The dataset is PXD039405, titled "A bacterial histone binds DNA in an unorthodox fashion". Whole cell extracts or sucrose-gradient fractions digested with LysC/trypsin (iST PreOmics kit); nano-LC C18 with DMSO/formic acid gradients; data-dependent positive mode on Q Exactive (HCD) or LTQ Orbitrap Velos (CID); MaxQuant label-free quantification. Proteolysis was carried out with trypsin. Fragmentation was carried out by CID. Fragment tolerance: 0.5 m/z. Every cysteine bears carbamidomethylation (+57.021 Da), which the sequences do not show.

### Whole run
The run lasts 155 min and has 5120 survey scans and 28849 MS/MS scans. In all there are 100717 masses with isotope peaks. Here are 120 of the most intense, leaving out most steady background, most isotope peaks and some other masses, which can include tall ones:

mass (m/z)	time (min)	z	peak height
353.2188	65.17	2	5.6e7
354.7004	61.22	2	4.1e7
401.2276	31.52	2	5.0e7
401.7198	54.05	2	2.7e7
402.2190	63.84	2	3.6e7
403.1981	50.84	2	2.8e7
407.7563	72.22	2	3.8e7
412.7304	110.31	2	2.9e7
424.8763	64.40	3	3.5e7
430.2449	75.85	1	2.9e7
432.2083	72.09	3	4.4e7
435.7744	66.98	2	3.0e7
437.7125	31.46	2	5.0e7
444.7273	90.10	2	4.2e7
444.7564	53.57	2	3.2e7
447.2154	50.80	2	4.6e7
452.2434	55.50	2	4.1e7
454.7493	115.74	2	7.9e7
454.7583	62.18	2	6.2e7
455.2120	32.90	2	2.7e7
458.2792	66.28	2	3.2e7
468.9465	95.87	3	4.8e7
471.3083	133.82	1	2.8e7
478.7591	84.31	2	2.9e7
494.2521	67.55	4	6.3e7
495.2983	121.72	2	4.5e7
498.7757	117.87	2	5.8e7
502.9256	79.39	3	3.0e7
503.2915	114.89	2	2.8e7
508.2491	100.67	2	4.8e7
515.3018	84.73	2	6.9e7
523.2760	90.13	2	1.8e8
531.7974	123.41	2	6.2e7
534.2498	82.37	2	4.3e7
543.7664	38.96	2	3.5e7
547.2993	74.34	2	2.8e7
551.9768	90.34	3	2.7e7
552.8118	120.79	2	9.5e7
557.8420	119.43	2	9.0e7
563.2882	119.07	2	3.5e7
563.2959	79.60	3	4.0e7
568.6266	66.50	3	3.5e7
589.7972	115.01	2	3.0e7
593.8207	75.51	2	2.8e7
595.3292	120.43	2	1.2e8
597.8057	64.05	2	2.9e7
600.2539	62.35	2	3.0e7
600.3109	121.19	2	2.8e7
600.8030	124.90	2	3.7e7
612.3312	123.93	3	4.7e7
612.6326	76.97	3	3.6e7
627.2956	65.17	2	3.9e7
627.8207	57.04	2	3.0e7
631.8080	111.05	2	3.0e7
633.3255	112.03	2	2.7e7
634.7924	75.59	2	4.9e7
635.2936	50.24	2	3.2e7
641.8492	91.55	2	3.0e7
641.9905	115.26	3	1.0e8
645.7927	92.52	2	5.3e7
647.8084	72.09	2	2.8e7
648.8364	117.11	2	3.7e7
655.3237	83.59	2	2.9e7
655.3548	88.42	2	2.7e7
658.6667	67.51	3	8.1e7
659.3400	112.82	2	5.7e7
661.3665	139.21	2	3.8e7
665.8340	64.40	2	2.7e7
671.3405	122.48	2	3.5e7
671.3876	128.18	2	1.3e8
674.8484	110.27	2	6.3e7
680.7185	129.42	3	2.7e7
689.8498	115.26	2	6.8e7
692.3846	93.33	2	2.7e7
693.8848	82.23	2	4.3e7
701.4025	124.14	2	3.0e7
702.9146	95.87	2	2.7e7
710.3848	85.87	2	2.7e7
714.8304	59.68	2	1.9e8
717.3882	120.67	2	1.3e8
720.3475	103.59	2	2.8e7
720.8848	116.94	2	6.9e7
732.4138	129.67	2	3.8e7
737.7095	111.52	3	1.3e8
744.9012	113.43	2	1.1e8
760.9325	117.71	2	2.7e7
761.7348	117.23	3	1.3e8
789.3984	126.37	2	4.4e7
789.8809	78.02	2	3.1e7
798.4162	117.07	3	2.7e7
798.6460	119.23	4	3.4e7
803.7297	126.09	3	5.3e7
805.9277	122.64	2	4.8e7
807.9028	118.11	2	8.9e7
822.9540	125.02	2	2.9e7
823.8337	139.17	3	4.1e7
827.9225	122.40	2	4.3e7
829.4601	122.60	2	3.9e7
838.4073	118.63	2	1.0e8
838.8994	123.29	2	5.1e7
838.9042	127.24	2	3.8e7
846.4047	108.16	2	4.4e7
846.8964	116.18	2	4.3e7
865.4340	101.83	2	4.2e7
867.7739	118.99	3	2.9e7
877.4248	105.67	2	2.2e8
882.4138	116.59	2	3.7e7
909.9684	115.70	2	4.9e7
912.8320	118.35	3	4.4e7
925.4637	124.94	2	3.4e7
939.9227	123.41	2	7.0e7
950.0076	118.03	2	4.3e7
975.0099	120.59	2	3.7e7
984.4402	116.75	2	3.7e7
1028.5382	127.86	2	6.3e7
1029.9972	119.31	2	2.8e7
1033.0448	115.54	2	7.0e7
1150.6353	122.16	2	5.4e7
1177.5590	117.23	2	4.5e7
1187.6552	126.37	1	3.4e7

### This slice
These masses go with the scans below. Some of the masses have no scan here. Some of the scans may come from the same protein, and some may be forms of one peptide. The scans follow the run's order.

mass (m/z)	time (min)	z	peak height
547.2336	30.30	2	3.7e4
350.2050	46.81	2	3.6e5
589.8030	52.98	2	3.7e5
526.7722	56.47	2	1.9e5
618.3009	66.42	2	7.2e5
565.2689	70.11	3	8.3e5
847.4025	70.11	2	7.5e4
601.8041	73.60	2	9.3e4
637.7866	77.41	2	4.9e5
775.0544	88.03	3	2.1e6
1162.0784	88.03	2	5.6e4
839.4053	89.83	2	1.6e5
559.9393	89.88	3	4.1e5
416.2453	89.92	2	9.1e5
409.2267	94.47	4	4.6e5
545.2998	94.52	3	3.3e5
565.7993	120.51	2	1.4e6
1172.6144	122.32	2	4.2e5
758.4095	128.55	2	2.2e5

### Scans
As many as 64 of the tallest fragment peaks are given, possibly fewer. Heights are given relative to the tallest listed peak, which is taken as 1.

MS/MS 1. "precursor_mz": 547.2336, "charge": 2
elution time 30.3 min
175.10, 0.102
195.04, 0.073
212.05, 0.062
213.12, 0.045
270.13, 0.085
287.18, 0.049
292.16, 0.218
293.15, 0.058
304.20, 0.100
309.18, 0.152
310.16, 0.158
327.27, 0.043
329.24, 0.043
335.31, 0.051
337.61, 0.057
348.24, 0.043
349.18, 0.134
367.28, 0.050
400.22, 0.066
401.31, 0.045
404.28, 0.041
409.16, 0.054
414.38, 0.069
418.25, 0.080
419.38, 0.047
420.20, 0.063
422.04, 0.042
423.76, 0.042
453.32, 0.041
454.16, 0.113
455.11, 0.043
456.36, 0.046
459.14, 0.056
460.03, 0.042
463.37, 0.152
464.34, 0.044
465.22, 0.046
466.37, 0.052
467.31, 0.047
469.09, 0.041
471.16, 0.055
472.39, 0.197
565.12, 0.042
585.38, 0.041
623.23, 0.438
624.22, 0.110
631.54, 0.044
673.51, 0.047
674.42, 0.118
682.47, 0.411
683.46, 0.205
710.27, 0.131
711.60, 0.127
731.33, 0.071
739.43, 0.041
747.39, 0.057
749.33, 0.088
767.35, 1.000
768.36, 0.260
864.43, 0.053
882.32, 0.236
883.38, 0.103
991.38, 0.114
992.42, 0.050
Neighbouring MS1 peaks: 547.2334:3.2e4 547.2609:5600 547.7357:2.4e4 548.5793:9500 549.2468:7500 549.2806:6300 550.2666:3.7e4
Fragment ions: 175.10 (y1 +R); 304.20 (y2 +E); 623.23 (y5 +TSM); 710.27 (y6 +S); 767.35 (y7 +G); 882.32 (y8 +D); 212.05 (b2 +NP); 471.16 (b5 +DGS); 287.18 (y2-NH3); 749.33 (y7-H2O); 195.04 (b2-NH3); 309.18 (b3-H2O); 310.16 (b3-NH3); 454.16 (b5-NH3); 455.11 (b5-NH3+i); 624.22 (y5+i); 768.36 (y7+i); 883.38 (y8+i)
Proposed sequence: NPDGSTSMER (99%)
From: ABC transporter ATP-binding protein (Bd0995, Q6MP69)

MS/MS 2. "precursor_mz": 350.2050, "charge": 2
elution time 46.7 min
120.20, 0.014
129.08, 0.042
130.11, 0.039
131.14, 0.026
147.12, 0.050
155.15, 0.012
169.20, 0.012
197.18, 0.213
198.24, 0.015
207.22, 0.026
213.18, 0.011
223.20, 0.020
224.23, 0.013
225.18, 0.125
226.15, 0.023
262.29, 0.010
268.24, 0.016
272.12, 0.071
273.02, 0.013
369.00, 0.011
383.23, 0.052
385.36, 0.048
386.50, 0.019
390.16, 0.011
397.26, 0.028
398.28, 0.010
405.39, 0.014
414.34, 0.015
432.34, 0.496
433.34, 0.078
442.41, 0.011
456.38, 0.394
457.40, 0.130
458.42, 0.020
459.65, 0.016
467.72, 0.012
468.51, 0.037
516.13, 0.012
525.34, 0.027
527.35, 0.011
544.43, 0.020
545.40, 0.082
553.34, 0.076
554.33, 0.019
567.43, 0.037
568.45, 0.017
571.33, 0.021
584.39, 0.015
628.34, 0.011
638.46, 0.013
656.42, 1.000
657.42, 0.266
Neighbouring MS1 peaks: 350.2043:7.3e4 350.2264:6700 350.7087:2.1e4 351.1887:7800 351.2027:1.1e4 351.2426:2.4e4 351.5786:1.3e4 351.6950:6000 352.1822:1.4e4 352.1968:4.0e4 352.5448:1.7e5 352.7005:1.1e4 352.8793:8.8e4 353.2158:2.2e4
Fragment ions: nothing assigned
Proposed sequence: no peptide assigned

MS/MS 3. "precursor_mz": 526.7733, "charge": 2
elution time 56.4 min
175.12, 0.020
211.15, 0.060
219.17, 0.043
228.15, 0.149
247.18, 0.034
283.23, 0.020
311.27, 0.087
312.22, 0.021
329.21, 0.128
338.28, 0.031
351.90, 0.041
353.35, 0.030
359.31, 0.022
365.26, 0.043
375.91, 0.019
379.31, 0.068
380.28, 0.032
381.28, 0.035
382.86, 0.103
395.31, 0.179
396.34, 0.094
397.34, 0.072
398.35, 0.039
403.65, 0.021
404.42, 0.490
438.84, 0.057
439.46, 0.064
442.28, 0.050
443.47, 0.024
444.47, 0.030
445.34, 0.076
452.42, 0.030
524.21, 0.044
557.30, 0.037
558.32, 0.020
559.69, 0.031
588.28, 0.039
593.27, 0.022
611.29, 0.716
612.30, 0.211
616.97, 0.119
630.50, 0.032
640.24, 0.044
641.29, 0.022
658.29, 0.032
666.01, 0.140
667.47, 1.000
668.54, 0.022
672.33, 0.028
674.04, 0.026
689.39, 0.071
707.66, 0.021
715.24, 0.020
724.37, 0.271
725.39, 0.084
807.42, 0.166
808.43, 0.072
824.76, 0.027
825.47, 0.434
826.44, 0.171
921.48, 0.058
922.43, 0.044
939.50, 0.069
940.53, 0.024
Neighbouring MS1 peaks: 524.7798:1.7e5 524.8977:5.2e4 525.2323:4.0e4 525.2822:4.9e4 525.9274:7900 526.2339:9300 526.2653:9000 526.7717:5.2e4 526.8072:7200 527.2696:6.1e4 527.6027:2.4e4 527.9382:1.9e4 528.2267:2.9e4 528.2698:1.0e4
Fragment ions: nothing assigned
Proposed sequence: unknown

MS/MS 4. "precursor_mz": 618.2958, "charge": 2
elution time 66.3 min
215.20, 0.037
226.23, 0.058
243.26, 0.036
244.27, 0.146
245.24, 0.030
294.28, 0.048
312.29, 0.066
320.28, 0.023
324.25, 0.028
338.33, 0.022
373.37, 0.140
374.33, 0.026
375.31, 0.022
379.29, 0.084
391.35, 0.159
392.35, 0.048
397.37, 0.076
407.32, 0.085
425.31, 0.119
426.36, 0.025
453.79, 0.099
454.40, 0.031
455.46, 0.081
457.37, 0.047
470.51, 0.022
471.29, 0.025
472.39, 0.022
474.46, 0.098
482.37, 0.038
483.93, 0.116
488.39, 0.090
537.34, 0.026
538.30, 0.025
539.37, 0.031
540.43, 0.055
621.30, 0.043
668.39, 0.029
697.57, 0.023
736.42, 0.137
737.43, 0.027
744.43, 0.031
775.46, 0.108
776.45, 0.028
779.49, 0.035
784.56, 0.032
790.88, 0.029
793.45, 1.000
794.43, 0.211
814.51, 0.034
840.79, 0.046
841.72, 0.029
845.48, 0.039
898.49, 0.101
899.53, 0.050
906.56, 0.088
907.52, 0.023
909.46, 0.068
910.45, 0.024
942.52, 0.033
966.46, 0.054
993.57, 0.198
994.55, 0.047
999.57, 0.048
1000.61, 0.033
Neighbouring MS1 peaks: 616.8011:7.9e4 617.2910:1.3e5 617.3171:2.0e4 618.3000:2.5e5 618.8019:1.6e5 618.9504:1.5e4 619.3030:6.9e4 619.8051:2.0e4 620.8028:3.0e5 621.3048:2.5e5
Fragment ions: 373.37 (y3 +PTR); 474.46 (y4 +T); 736.42 (y6 +DM(ox)); 793.45 (y7 +G); 906.56 (y8 +I); 453.79 (y8²⁺); 993.57 (y9 +S); 243.26 (b2 +EI); 457.37 (y4-NH3); 775.46 (y7-H2O); 488.39 (y9-H2O²⁺); 312.29 (b3-H2O); 425.31 (b4-H2O); 482.37 (b5-H2O); 744.43 (b7-H2O); 845.48 (b8-H2O); 942.52 (b9-H2O); 215.20 (a2); 374.33 (y3+i); 737.43 (y6+i); 794.43 (y7+i); 907.52 (y8+i); 994.55 (y9+i)
Proposed sequence: EISIGDM(ox)TPTR (90%)
From: Probable UDP-glucose 4-epimerase (Bd1678, Q6MMF5)

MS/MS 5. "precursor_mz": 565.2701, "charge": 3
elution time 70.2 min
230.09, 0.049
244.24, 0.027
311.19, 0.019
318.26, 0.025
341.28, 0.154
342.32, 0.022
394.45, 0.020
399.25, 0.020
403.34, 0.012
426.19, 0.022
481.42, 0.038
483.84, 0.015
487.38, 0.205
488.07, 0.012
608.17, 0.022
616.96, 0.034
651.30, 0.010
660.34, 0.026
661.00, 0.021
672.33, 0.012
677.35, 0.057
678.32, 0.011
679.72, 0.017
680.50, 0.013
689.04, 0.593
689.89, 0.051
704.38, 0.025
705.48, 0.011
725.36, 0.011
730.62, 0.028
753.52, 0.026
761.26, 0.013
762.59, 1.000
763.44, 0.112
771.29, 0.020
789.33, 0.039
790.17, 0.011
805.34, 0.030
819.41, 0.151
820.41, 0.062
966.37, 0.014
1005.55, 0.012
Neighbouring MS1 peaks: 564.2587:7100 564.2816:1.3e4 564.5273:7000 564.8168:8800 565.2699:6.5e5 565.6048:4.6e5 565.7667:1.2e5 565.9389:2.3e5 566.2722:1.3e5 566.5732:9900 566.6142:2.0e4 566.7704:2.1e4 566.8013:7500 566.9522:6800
Fragment ions: 399.25 (y3 +SHR); 677.35 (y5 +YD); 805.34 (y6 +Q); 1005.55 (y8 +SI); 616.96 (y10²⁺ +NI); 689.04 (y12²⁺ +GS); 762.59 (y13²⁺ +M(ox)); 318.26 (b3 +GIM(ox)); 753.52 (y13-H2O²⁺); 678.32 (y5+i)
Proposed sequence: GIM(ox)GSNISIQYDSHR (99%)
From: Probable UDP-glucose 4-epimerase (Bd1678, Q6MMF5)

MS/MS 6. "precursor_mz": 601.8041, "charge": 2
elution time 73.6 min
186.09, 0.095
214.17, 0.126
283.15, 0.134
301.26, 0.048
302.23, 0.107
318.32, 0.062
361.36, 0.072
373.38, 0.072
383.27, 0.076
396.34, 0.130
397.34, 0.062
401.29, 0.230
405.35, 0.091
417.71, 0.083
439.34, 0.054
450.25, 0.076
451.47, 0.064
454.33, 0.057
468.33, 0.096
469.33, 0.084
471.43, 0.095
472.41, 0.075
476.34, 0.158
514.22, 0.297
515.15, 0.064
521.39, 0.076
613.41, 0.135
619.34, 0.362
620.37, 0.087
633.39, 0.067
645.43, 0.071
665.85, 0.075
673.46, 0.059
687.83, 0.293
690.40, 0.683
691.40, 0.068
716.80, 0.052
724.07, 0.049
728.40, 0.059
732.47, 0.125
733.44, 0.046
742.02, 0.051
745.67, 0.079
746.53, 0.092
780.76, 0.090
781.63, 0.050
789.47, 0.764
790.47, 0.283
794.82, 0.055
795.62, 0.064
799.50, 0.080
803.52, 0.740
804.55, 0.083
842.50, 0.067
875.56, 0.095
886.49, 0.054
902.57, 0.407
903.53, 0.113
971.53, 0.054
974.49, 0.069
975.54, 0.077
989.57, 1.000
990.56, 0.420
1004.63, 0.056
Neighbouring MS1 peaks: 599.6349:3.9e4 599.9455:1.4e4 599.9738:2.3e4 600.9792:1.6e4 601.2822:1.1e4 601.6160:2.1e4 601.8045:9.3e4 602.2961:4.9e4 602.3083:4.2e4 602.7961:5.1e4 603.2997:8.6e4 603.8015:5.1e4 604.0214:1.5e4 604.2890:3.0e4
Fragment ions: 361.36 (y3 +GER); 619.34 (y5 +EE); 732.47 (y6 +I); 789.47 (y7 +G); 902.57 (y8 +L); 989.57 (y9 +S); 214.17 (b2 +NV); 301.26 (b3 +S); 471.43 (b5 +LG); 842.50 (b8 +IEE); 971.53 (y9-H2O); 283.15 (b3-H2O); 396.34 (b4-H2O); 454.33 (b5-NH3); 186.09 (a2); 620.37 (y5+i); 733.44 (y6+i); 790.47 (y7+i); 903.53 (y8+i); 990.56 (y9+i)
Proposed sequence: NVSLGIEEGER (99%)
From: ABC transporter ATP-binding protein (Bd0995, Q6MP69)

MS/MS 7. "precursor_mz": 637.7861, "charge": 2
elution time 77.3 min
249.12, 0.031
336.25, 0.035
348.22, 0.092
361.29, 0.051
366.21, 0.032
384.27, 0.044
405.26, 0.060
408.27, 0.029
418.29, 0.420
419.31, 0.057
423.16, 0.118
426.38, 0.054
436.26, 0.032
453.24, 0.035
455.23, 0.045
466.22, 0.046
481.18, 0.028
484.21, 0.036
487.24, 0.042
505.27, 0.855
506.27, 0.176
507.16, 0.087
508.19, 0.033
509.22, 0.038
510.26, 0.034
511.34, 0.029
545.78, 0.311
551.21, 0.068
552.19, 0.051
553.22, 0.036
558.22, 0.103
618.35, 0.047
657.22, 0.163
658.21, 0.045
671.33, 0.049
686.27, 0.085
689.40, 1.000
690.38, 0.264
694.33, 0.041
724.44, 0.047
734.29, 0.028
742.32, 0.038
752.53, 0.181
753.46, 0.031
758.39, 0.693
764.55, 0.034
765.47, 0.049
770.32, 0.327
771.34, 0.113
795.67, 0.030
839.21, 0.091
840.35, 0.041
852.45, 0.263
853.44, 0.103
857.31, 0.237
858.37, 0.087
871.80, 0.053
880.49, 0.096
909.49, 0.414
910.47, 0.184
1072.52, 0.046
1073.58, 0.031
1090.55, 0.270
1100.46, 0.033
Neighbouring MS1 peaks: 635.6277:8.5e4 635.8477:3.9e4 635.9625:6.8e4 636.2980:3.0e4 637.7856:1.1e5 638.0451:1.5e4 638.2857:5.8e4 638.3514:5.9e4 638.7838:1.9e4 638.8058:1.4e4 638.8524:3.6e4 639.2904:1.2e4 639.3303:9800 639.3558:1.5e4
Fragment ions: 361.29 (y3 +GER); 418.29 (y4 +G); 505.27 (y5 +S); 618.35 (y6 +L); 689.40 (y7 +A); 852.45 (y8 +Y); 909.49 (y9 +G); 455.23 (y9²⁺); 366.21 (b3 +DSY); 423.16 (b4 +G); 657.22 (b6 +YA); 770.32 (b7 +L); 857.31 (b8 +S); 1100.46 (b11 +GGE); 487.24 (y5-H2O); 671.33 (y7-H2O); 348.22 (b3-H2O); 405.26 (b4-H2O); 558.22 (a5); 742.32 (a7); 419.31 (y4+i); 506.27 (y5+i); 658.21 (b6+i); 690.38 (y7+i); 771.34 (b7+i); 853.44 (y8+i); 858.37 (b8+i); 910.47 (y9+i)
Proposed sequence: DSYGYALSGGER (99%)
From: ABC-type nitrate transporter, ATPase component (nrtD, Q6MPL0)

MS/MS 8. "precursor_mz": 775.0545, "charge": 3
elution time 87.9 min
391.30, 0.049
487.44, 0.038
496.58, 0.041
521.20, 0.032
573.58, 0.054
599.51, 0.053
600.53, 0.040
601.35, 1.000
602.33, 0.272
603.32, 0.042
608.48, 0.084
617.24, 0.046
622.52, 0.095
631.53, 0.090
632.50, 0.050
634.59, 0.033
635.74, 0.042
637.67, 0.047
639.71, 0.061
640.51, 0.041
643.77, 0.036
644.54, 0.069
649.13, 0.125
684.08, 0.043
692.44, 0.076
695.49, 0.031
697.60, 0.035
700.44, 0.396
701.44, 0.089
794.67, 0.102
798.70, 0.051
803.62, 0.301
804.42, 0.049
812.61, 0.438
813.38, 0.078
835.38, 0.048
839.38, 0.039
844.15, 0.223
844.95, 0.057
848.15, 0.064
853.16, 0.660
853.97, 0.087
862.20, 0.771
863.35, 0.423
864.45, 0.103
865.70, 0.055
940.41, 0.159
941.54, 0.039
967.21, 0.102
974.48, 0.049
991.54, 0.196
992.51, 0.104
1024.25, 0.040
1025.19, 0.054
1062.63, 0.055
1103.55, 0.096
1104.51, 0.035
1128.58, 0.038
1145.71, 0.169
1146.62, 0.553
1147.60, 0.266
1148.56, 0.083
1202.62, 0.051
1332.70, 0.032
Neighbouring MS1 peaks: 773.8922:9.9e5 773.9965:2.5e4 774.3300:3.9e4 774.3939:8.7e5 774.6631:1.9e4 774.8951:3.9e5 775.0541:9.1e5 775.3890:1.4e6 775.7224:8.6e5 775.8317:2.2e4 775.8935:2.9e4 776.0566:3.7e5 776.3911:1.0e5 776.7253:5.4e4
Fragment ions: 391.30 (y3 +DEK); 601.35 (y5 +PI); 700.44 (y6 +V); 991.54 (y8 +QY); 1062.63 (y9 +A); 692.44 (y12²⁺ +YGT); 940.41 (b9); 1103.55 (b10 +Y); 631.53 (b12²⁺ +GT); 1332.70 (b13 +A); 812.61 (b15²⁺ +QY); 862.20 (b16²⁺ +V); 967.21 (b18²⁺ +PI); 974.48 (y8-NH3); 1146.62 (y10-NH3); 1202.62 (y11-H2O); 622.52 (b12-H2O²⁺); 803.62 (b15-H2O²⁺); 853.16 (b16-H2O²⁺); 602.33 (y5+i); 701.44 (y6+i); 941.54 (b9+i); 992.51 (y8+i); 1104.51 (b10+i); 1147.60 (y10-NH3+i)
Proposed sequence: VVHTSTSEVYGTAQYVPIDEK (90%)
From: Probable UDP-glucose 4-epimerase (Bd1678, Q6MMF5)

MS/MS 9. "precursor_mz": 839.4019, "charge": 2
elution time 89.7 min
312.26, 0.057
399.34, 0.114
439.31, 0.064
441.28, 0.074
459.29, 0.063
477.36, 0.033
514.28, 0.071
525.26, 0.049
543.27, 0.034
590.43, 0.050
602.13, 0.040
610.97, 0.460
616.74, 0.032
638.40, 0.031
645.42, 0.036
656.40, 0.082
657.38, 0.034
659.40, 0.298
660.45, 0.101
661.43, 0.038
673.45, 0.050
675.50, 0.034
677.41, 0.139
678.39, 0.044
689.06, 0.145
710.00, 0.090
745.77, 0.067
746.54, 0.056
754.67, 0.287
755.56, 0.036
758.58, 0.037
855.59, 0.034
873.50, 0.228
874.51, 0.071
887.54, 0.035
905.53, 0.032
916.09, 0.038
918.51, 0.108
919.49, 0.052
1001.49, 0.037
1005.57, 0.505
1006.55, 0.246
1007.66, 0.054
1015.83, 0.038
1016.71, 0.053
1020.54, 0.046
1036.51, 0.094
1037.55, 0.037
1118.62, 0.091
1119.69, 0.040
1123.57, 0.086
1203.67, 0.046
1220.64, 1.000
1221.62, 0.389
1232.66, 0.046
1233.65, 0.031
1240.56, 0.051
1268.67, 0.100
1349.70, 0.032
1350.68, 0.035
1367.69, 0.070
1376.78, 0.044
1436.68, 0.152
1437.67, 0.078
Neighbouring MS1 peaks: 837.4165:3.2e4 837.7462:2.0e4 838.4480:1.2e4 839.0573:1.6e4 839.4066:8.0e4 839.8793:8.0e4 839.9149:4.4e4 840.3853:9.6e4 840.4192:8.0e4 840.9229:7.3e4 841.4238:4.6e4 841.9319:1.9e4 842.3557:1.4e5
Relative to scan 5, the neutral mass is about 16.00 Da lighter. Shared peaks include that scan's y3, y5, y8 and y12²⁺. Moved by the same mass, divided by the ion's charge: scan 5's y13²⁺ to 754.67.
Fragment ions: 312.26 (y2 +HR); 399.34 (y3 +S); 514.28 (y4 +D); 677.41 (y5 +Y); 918.51 (y7 +IQ); 1005.57 (y8 +S); 1118.62 (y9 +I); 1232.66 (y10 +N); 1376.78 (y12 +GS); 689.06 (y12²⁺); 754.67 (y13²⁺ +M); 673.45 (b7); 873.50 (b9 +SI); 1001.49 (b10 +Q); 659.40 (y5-H2O); 543.27 (b6-NH3); 656.40 (b7-NH3); 855.59 (b9-H2O); 1349.70 (b13-NH3); 645.42 (a7); 657.38 (b7-NH3+i); 660.45 (y5-H2O+i); 678.39 (y5+i); 874.51 (b9+i); 919.49 (y7+i); 1006.55 (y8+i); 1119.69 (y9+i); 1233.65 (y10+i)
Proposed sequence: GIMGSNISIQYDSHR (99%)
From: Probable UDP-glucose 4-epimerase (Bd1678, Q6MMF5)

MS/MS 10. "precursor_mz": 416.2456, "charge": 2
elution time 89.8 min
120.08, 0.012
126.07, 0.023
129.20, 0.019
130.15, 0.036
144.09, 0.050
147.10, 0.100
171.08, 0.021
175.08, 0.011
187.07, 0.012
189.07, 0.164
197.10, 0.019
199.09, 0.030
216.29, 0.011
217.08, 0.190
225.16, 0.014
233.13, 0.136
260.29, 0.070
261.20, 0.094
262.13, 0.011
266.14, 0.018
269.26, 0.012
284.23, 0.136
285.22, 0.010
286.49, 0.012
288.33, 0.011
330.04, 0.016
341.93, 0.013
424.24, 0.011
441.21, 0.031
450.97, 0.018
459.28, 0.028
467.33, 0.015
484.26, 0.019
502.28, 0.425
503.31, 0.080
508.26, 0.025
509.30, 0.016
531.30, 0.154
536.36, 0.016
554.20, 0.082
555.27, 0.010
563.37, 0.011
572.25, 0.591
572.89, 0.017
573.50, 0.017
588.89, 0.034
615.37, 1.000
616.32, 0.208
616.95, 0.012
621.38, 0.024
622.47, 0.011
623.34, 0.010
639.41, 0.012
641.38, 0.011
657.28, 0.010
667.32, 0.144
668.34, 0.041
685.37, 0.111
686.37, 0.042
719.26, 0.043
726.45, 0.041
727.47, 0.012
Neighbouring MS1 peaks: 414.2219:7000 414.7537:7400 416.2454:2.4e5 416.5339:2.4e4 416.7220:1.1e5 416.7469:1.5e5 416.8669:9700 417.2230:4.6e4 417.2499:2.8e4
Fragment ions: 147.10 (y1 +K); 260.29 (y2 +I); 502.28 (y4 +EL); 615.37 (y5 +L); 217.08 (b2 +DT); 459.28 (b4 +LE); 572.25 (b5 +L); 685.37 (b6 +I); 130.15 (y1-NH3); 199.09 (b2-H2O); 441.21 (b4-H2O); 554.20 (b5-H2O); 667.32 (b6-H2O); 189.07 (a2); 503.31 (y4+i); 555.27 (b5-H2O+i); 616.32 (y5+i); 686.37 (b6+i)
Proposed sequence: DTLELIK (70%); alternatively TDLELIK (15%); alternatively DTIEILK (10%)
From: Probable UDP-glucose 4-epimerase (Bd1678, Q6MMF5)

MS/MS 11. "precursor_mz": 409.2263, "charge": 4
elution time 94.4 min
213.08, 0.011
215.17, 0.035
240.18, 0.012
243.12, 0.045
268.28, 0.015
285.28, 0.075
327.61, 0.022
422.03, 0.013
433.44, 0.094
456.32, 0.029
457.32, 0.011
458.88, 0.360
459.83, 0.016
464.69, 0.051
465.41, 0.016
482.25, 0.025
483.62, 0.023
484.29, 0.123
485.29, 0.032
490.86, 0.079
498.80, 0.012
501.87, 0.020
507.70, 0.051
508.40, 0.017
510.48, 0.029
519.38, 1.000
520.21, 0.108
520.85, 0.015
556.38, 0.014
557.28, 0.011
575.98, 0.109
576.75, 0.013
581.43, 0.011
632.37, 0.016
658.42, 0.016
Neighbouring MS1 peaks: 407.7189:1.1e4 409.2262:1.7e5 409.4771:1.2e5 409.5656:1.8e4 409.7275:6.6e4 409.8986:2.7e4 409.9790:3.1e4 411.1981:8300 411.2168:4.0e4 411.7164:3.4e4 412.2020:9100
Fragment ions: 482.25 (y4); 433.44 (y7²⁺ +FHV); 490.86 (y8²⁺ +D); 519.38 (y9²⁺ +G); 575.98 (y10²⁺ +I); 464.69 (y12³⁺ +QL); 507.70 (y13³⁺ +E); 243.12 (b2 +LE); 484.29 (b4 +QL); 458.88 (b8²⁺); 215.17 (a2); 456.32 (a4); 485.29 (b4+i)
Proposed sequence: LEQLIGDFHVGHIR (99%)
From: ABC-type nitrate transporter, ATPase component (nrtD, Q6MPL0)

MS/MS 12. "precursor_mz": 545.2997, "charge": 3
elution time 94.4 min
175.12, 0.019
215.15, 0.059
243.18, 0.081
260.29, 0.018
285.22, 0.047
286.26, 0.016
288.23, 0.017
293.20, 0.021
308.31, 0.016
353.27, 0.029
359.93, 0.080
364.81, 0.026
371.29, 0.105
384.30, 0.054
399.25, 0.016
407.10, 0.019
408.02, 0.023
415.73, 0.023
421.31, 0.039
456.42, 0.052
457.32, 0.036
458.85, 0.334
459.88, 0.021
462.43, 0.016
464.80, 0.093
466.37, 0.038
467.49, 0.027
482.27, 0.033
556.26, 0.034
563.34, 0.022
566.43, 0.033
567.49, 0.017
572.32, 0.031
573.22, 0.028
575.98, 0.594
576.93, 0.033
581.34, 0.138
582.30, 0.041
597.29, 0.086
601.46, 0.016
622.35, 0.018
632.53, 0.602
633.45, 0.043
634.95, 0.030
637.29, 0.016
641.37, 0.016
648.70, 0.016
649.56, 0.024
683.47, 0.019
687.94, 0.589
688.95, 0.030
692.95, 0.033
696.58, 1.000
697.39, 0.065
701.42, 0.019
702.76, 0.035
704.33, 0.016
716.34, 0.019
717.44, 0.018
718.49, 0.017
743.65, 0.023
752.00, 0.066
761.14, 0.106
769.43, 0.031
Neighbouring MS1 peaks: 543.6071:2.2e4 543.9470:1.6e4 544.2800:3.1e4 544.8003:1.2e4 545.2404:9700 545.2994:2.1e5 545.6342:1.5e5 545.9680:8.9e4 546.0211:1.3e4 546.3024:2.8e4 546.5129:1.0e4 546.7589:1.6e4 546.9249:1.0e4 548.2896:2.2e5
Same neutral mass as scan 11, at another charge and at about the same time. Recurring here: that scan's b2, b8²⁺, y4, y10²⁺ and y12³⁺.
Fragment ions: 482.27 (y4); 581.34 (y5 +V); 575.98 (y10²⁺); 632.53 (y11²⁺ +L); 696.58 (y12²⁺ +Q); 464.80 (y12³⁺); 761.14 (y13²⁺ +E); 243.18 (b2 +LE); 371.29 (b3 +Q); 597.29 (b5 +LI); 769.43 (b7 +GD); 458.85 (b8²⁺ +F); 563.34 (y5-H2O); 353.27 (b3-H2O); 466.37 (b4-H2O); 215.15 (a2); 582.30 (y5+i)
Proposed sequence: LEQLIGDFHVGHIR (99%)
From: ABC-type nitrate transporter, ATPase component (nrtD, Q6MPL0)

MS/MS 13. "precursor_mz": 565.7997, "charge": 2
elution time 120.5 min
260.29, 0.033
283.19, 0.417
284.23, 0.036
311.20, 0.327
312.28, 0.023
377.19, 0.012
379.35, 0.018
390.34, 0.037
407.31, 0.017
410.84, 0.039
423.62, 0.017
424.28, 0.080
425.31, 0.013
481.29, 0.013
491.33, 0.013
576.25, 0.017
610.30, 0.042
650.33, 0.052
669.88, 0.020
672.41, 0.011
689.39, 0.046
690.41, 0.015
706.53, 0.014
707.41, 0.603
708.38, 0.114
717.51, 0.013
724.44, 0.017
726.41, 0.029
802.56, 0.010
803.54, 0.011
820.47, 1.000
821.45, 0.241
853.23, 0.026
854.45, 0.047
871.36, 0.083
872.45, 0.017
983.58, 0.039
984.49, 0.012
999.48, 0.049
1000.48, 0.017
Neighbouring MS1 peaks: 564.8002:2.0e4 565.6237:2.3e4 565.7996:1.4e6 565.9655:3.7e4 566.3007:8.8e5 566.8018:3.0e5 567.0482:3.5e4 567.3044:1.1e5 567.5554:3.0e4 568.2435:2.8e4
Fragment ions: 260.29 (y2 +KL); 650.33 (y5 +ENF); 707.41 (y6 +G); 820.47 (y7 +L); 410.84 (y7²⁺); 983.58 (y8 +Y); 311.20 (b2 +FY); 424.28 (b3 +L); 481.29 (b4 +G); 610.30 (b5 +E); 871.36 (b7 +NF); 999.48 (b8 +K); 390.34 (y3-NH3); 689.39 (y6-H2O); 854.45 (b7-NH3); 283.19 (a2); 425.31 (b3+i); 708.38 (y6+i); 821.45 (y7+i); 872.45 (b7+i); 984.49 (y8+i); 1000.48 (b8+i)
Proposed sequence: FYLGENFKL (99%)
From: ABC-type nitrate transporter, ATPase component (nrtD, Q6MPL0)

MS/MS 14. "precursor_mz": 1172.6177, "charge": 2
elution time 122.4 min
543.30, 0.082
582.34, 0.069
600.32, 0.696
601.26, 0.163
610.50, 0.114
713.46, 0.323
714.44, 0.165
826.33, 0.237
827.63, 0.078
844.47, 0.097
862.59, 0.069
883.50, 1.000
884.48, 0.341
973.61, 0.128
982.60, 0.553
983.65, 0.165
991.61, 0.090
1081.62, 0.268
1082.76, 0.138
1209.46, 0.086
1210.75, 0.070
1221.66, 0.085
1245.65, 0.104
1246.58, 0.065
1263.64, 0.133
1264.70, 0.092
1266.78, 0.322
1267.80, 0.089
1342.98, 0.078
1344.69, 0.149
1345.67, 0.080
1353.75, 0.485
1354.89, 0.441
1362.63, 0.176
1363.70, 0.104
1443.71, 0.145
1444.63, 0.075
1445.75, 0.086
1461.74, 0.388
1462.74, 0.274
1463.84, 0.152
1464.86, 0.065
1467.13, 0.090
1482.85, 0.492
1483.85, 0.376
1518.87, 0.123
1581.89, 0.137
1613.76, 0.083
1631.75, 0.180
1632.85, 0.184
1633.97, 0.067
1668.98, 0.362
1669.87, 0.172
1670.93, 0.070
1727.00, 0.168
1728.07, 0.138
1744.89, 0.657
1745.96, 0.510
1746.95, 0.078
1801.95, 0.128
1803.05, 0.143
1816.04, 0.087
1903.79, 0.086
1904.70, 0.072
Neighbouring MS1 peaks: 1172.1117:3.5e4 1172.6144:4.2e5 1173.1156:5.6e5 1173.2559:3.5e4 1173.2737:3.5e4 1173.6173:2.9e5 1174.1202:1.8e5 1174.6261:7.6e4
Fragment ions: 543.30 (y6); 600.32 (y7 +G); 713.46 (y8 +L); 826.33 (y9 +L); 883.50 (y10 +G); 982.60 (y11 +V); 1081.62 (y12 +V); 1266.78 (y14 +GQ); 1353.75 (y15 +S); 1482.85 (y16 +E); 1581.89 (y17 +V); 1668.98 (y18 +S); 1816.04 (y19 +F); 862.59 (b9); 991.61 (b10 +E); 1263.64 (b13 +SGQ); 1362.63 (b14 +V); 1461.74 (b15 +V); 1518.87 (b16 +G); 1631.75 (b17 +L); 1744.89 (b18 +L); 1801.95 (b19 +G); 582.34 (y7-H2O); 844.47 (b9-H2O); 973.61 (b10-H2O); 1245.65 (b13-H2O); 1344.69 (b14-H2O); 1443.71 (b15-H2O); 1613.76 (b17-H2O); 1727.00 (b18-H2O); 601.26 (y7+i); 714.44 (y8+i); 884.48 (y10+i); 983.65 (y11+i); 1082.76 (y12+i); 1264.70 (b13+i); 1267.80 (y14+i); 1354.89 (y15+i); 1363.70 (b14+i); 1462.74 (b15+i); 1483.85 (y16+i); 1632.85 (b17+i); 1669.87 (y18+i); 1728.07 (b18-H2O+i); 1745.96 (b18+i); 1803.05 (b19+i)
Proposed sequence: VVDGASFSVESGQVVGLLGPNGAGK (99%)
From: ABC-type nitrate transporter, ATPase component (nrtD, Q6MPL0)

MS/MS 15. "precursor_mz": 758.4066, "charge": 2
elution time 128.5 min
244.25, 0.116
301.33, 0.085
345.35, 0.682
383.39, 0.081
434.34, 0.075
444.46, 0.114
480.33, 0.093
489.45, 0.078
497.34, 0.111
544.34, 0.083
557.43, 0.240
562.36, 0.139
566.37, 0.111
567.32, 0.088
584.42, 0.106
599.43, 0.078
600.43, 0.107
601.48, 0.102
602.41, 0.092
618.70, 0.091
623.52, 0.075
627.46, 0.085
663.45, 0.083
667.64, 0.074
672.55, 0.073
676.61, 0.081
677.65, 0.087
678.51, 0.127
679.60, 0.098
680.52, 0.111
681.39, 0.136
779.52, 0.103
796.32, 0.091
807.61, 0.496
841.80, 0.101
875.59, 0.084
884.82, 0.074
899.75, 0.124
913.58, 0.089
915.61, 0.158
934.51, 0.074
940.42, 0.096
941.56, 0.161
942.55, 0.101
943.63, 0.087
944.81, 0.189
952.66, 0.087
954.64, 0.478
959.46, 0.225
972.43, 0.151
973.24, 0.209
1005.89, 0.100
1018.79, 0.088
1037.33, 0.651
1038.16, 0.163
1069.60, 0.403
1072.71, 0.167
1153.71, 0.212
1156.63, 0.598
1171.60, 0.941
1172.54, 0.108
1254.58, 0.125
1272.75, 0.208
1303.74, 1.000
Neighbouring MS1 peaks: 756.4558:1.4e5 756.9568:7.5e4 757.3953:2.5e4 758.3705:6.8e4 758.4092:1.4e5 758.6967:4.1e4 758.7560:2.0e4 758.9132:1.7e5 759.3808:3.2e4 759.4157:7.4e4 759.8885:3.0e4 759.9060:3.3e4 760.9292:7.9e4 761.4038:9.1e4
Fragment ions: 244.25 (y2 +PK); 345.35 (y3 +T); 444.46 (y4 +V); 557.43 (y5 +L); 807.61 (y7 +SY); 954.64 (y8 +F); 1069.60 (y9 +D); 1156.63 (y10 +S); 1303.74 (y11 +F); 562.36 (b5); 796.32 (b7 +FS); 959.46 (b8 +Y); 1072.71 (b9 +L); 1171.60 (b10 +V); 1272.75 (b11 +T); 544.34 (b5-H2O); 941.56 (b8-H2O); 1153.71 (b10-H2O); 681.39 (a6); 942.55 (b8-H2O+i); 1172.54 (b10+i)
Proposed sequence: VLFSDFSYLVTPK (99%)
From: ABC transporter ATP-binding protein (Bd0995, Q6MP69)

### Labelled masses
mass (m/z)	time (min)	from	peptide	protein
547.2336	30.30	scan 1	NPDGSTSMER	ABC transporter ATP-binding protein (Q6MP69)
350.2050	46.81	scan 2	unknown	-
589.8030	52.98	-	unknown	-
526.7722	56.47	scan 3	unknown	-
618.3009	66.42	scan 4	EISIGDM(ox)TPTR	Probable UDP-glucose 4-epimerase (Q6MMF5)
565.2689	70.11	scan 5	GIM(ox)GSNISIQYDSHR	Probable UDP-glucose 4-epimerase (Q6MMF5)
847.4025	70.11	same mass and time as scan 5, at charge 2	GIM(ox)GSNISIQYDSHR	Probable UDP-glucose 4-epimerase (Q6MMF5)
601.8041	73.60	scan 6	NVSLGIEEGER	ABC transporter ATP-binding protein (Q6MP69)
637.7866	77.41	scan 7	DSYGYALSGGER	nrtD
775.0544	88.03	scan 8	VVHTSTSEVYGTAQYVPIDEK	Probable UDP-glucose 4-epimerase (Q6MMF5)
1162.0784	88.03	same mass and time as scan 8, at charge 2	VVHTSTSEVYGTAQYVPIDEK	Probable UDP-glucose 4-epimerase (Q6MMF5)
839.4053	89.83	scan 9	GIMGSNISIQYDSHR	Probable UDP-glucose 4-epimerase (Q6MMF5)
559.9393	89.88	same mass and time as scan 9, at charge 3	GIMGSNISIQYDSHR	Probable UDP-glucose 4-epimerase (Q6MMF5)
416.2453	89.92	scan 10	DTLELIK (I or L uncertain)	Probable UDP-glucose 4-epimerase (Q6MMF5)
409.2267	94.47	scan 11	LEQLIGDFHVGHIR	nrtD
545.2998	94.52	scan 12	LEQLIGDFHVGHIR	nrtD
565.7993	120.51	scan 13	FYLGENFKL	nrtD
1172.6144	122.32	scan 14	VVDGASFSVESGQVVGLLGPNGAGK	nrtD
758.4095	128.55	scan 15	VLFSDFSYLVTPK	ABC transporter ATP-binding protein (Q6MP69)

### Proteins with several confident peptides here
- Scans 1, 6 and 15: 3 peptides of ABC transporter ATP-binding protein (Bd0995, Q6MP69). These scans cover residues 21-31, 303-315 and 483-492 of its 603 residues.
- Scans 4, 5, 8, 9 and 10: 4 peptides of Probable UDP-glucose 4-epimerase (Bd1678, Q6MMF5). These scans cover residues 118-138, 201-211 and 249-270 of its 327 residues.
- Scans 7, 11, 12, 13 and 14: 4 peptides of ABC-type nitrate transporter, ATPase component (nrtD, Q6MPL0). These scans cover residues 18-42, 117-142 and 232-240 of its 240 residues.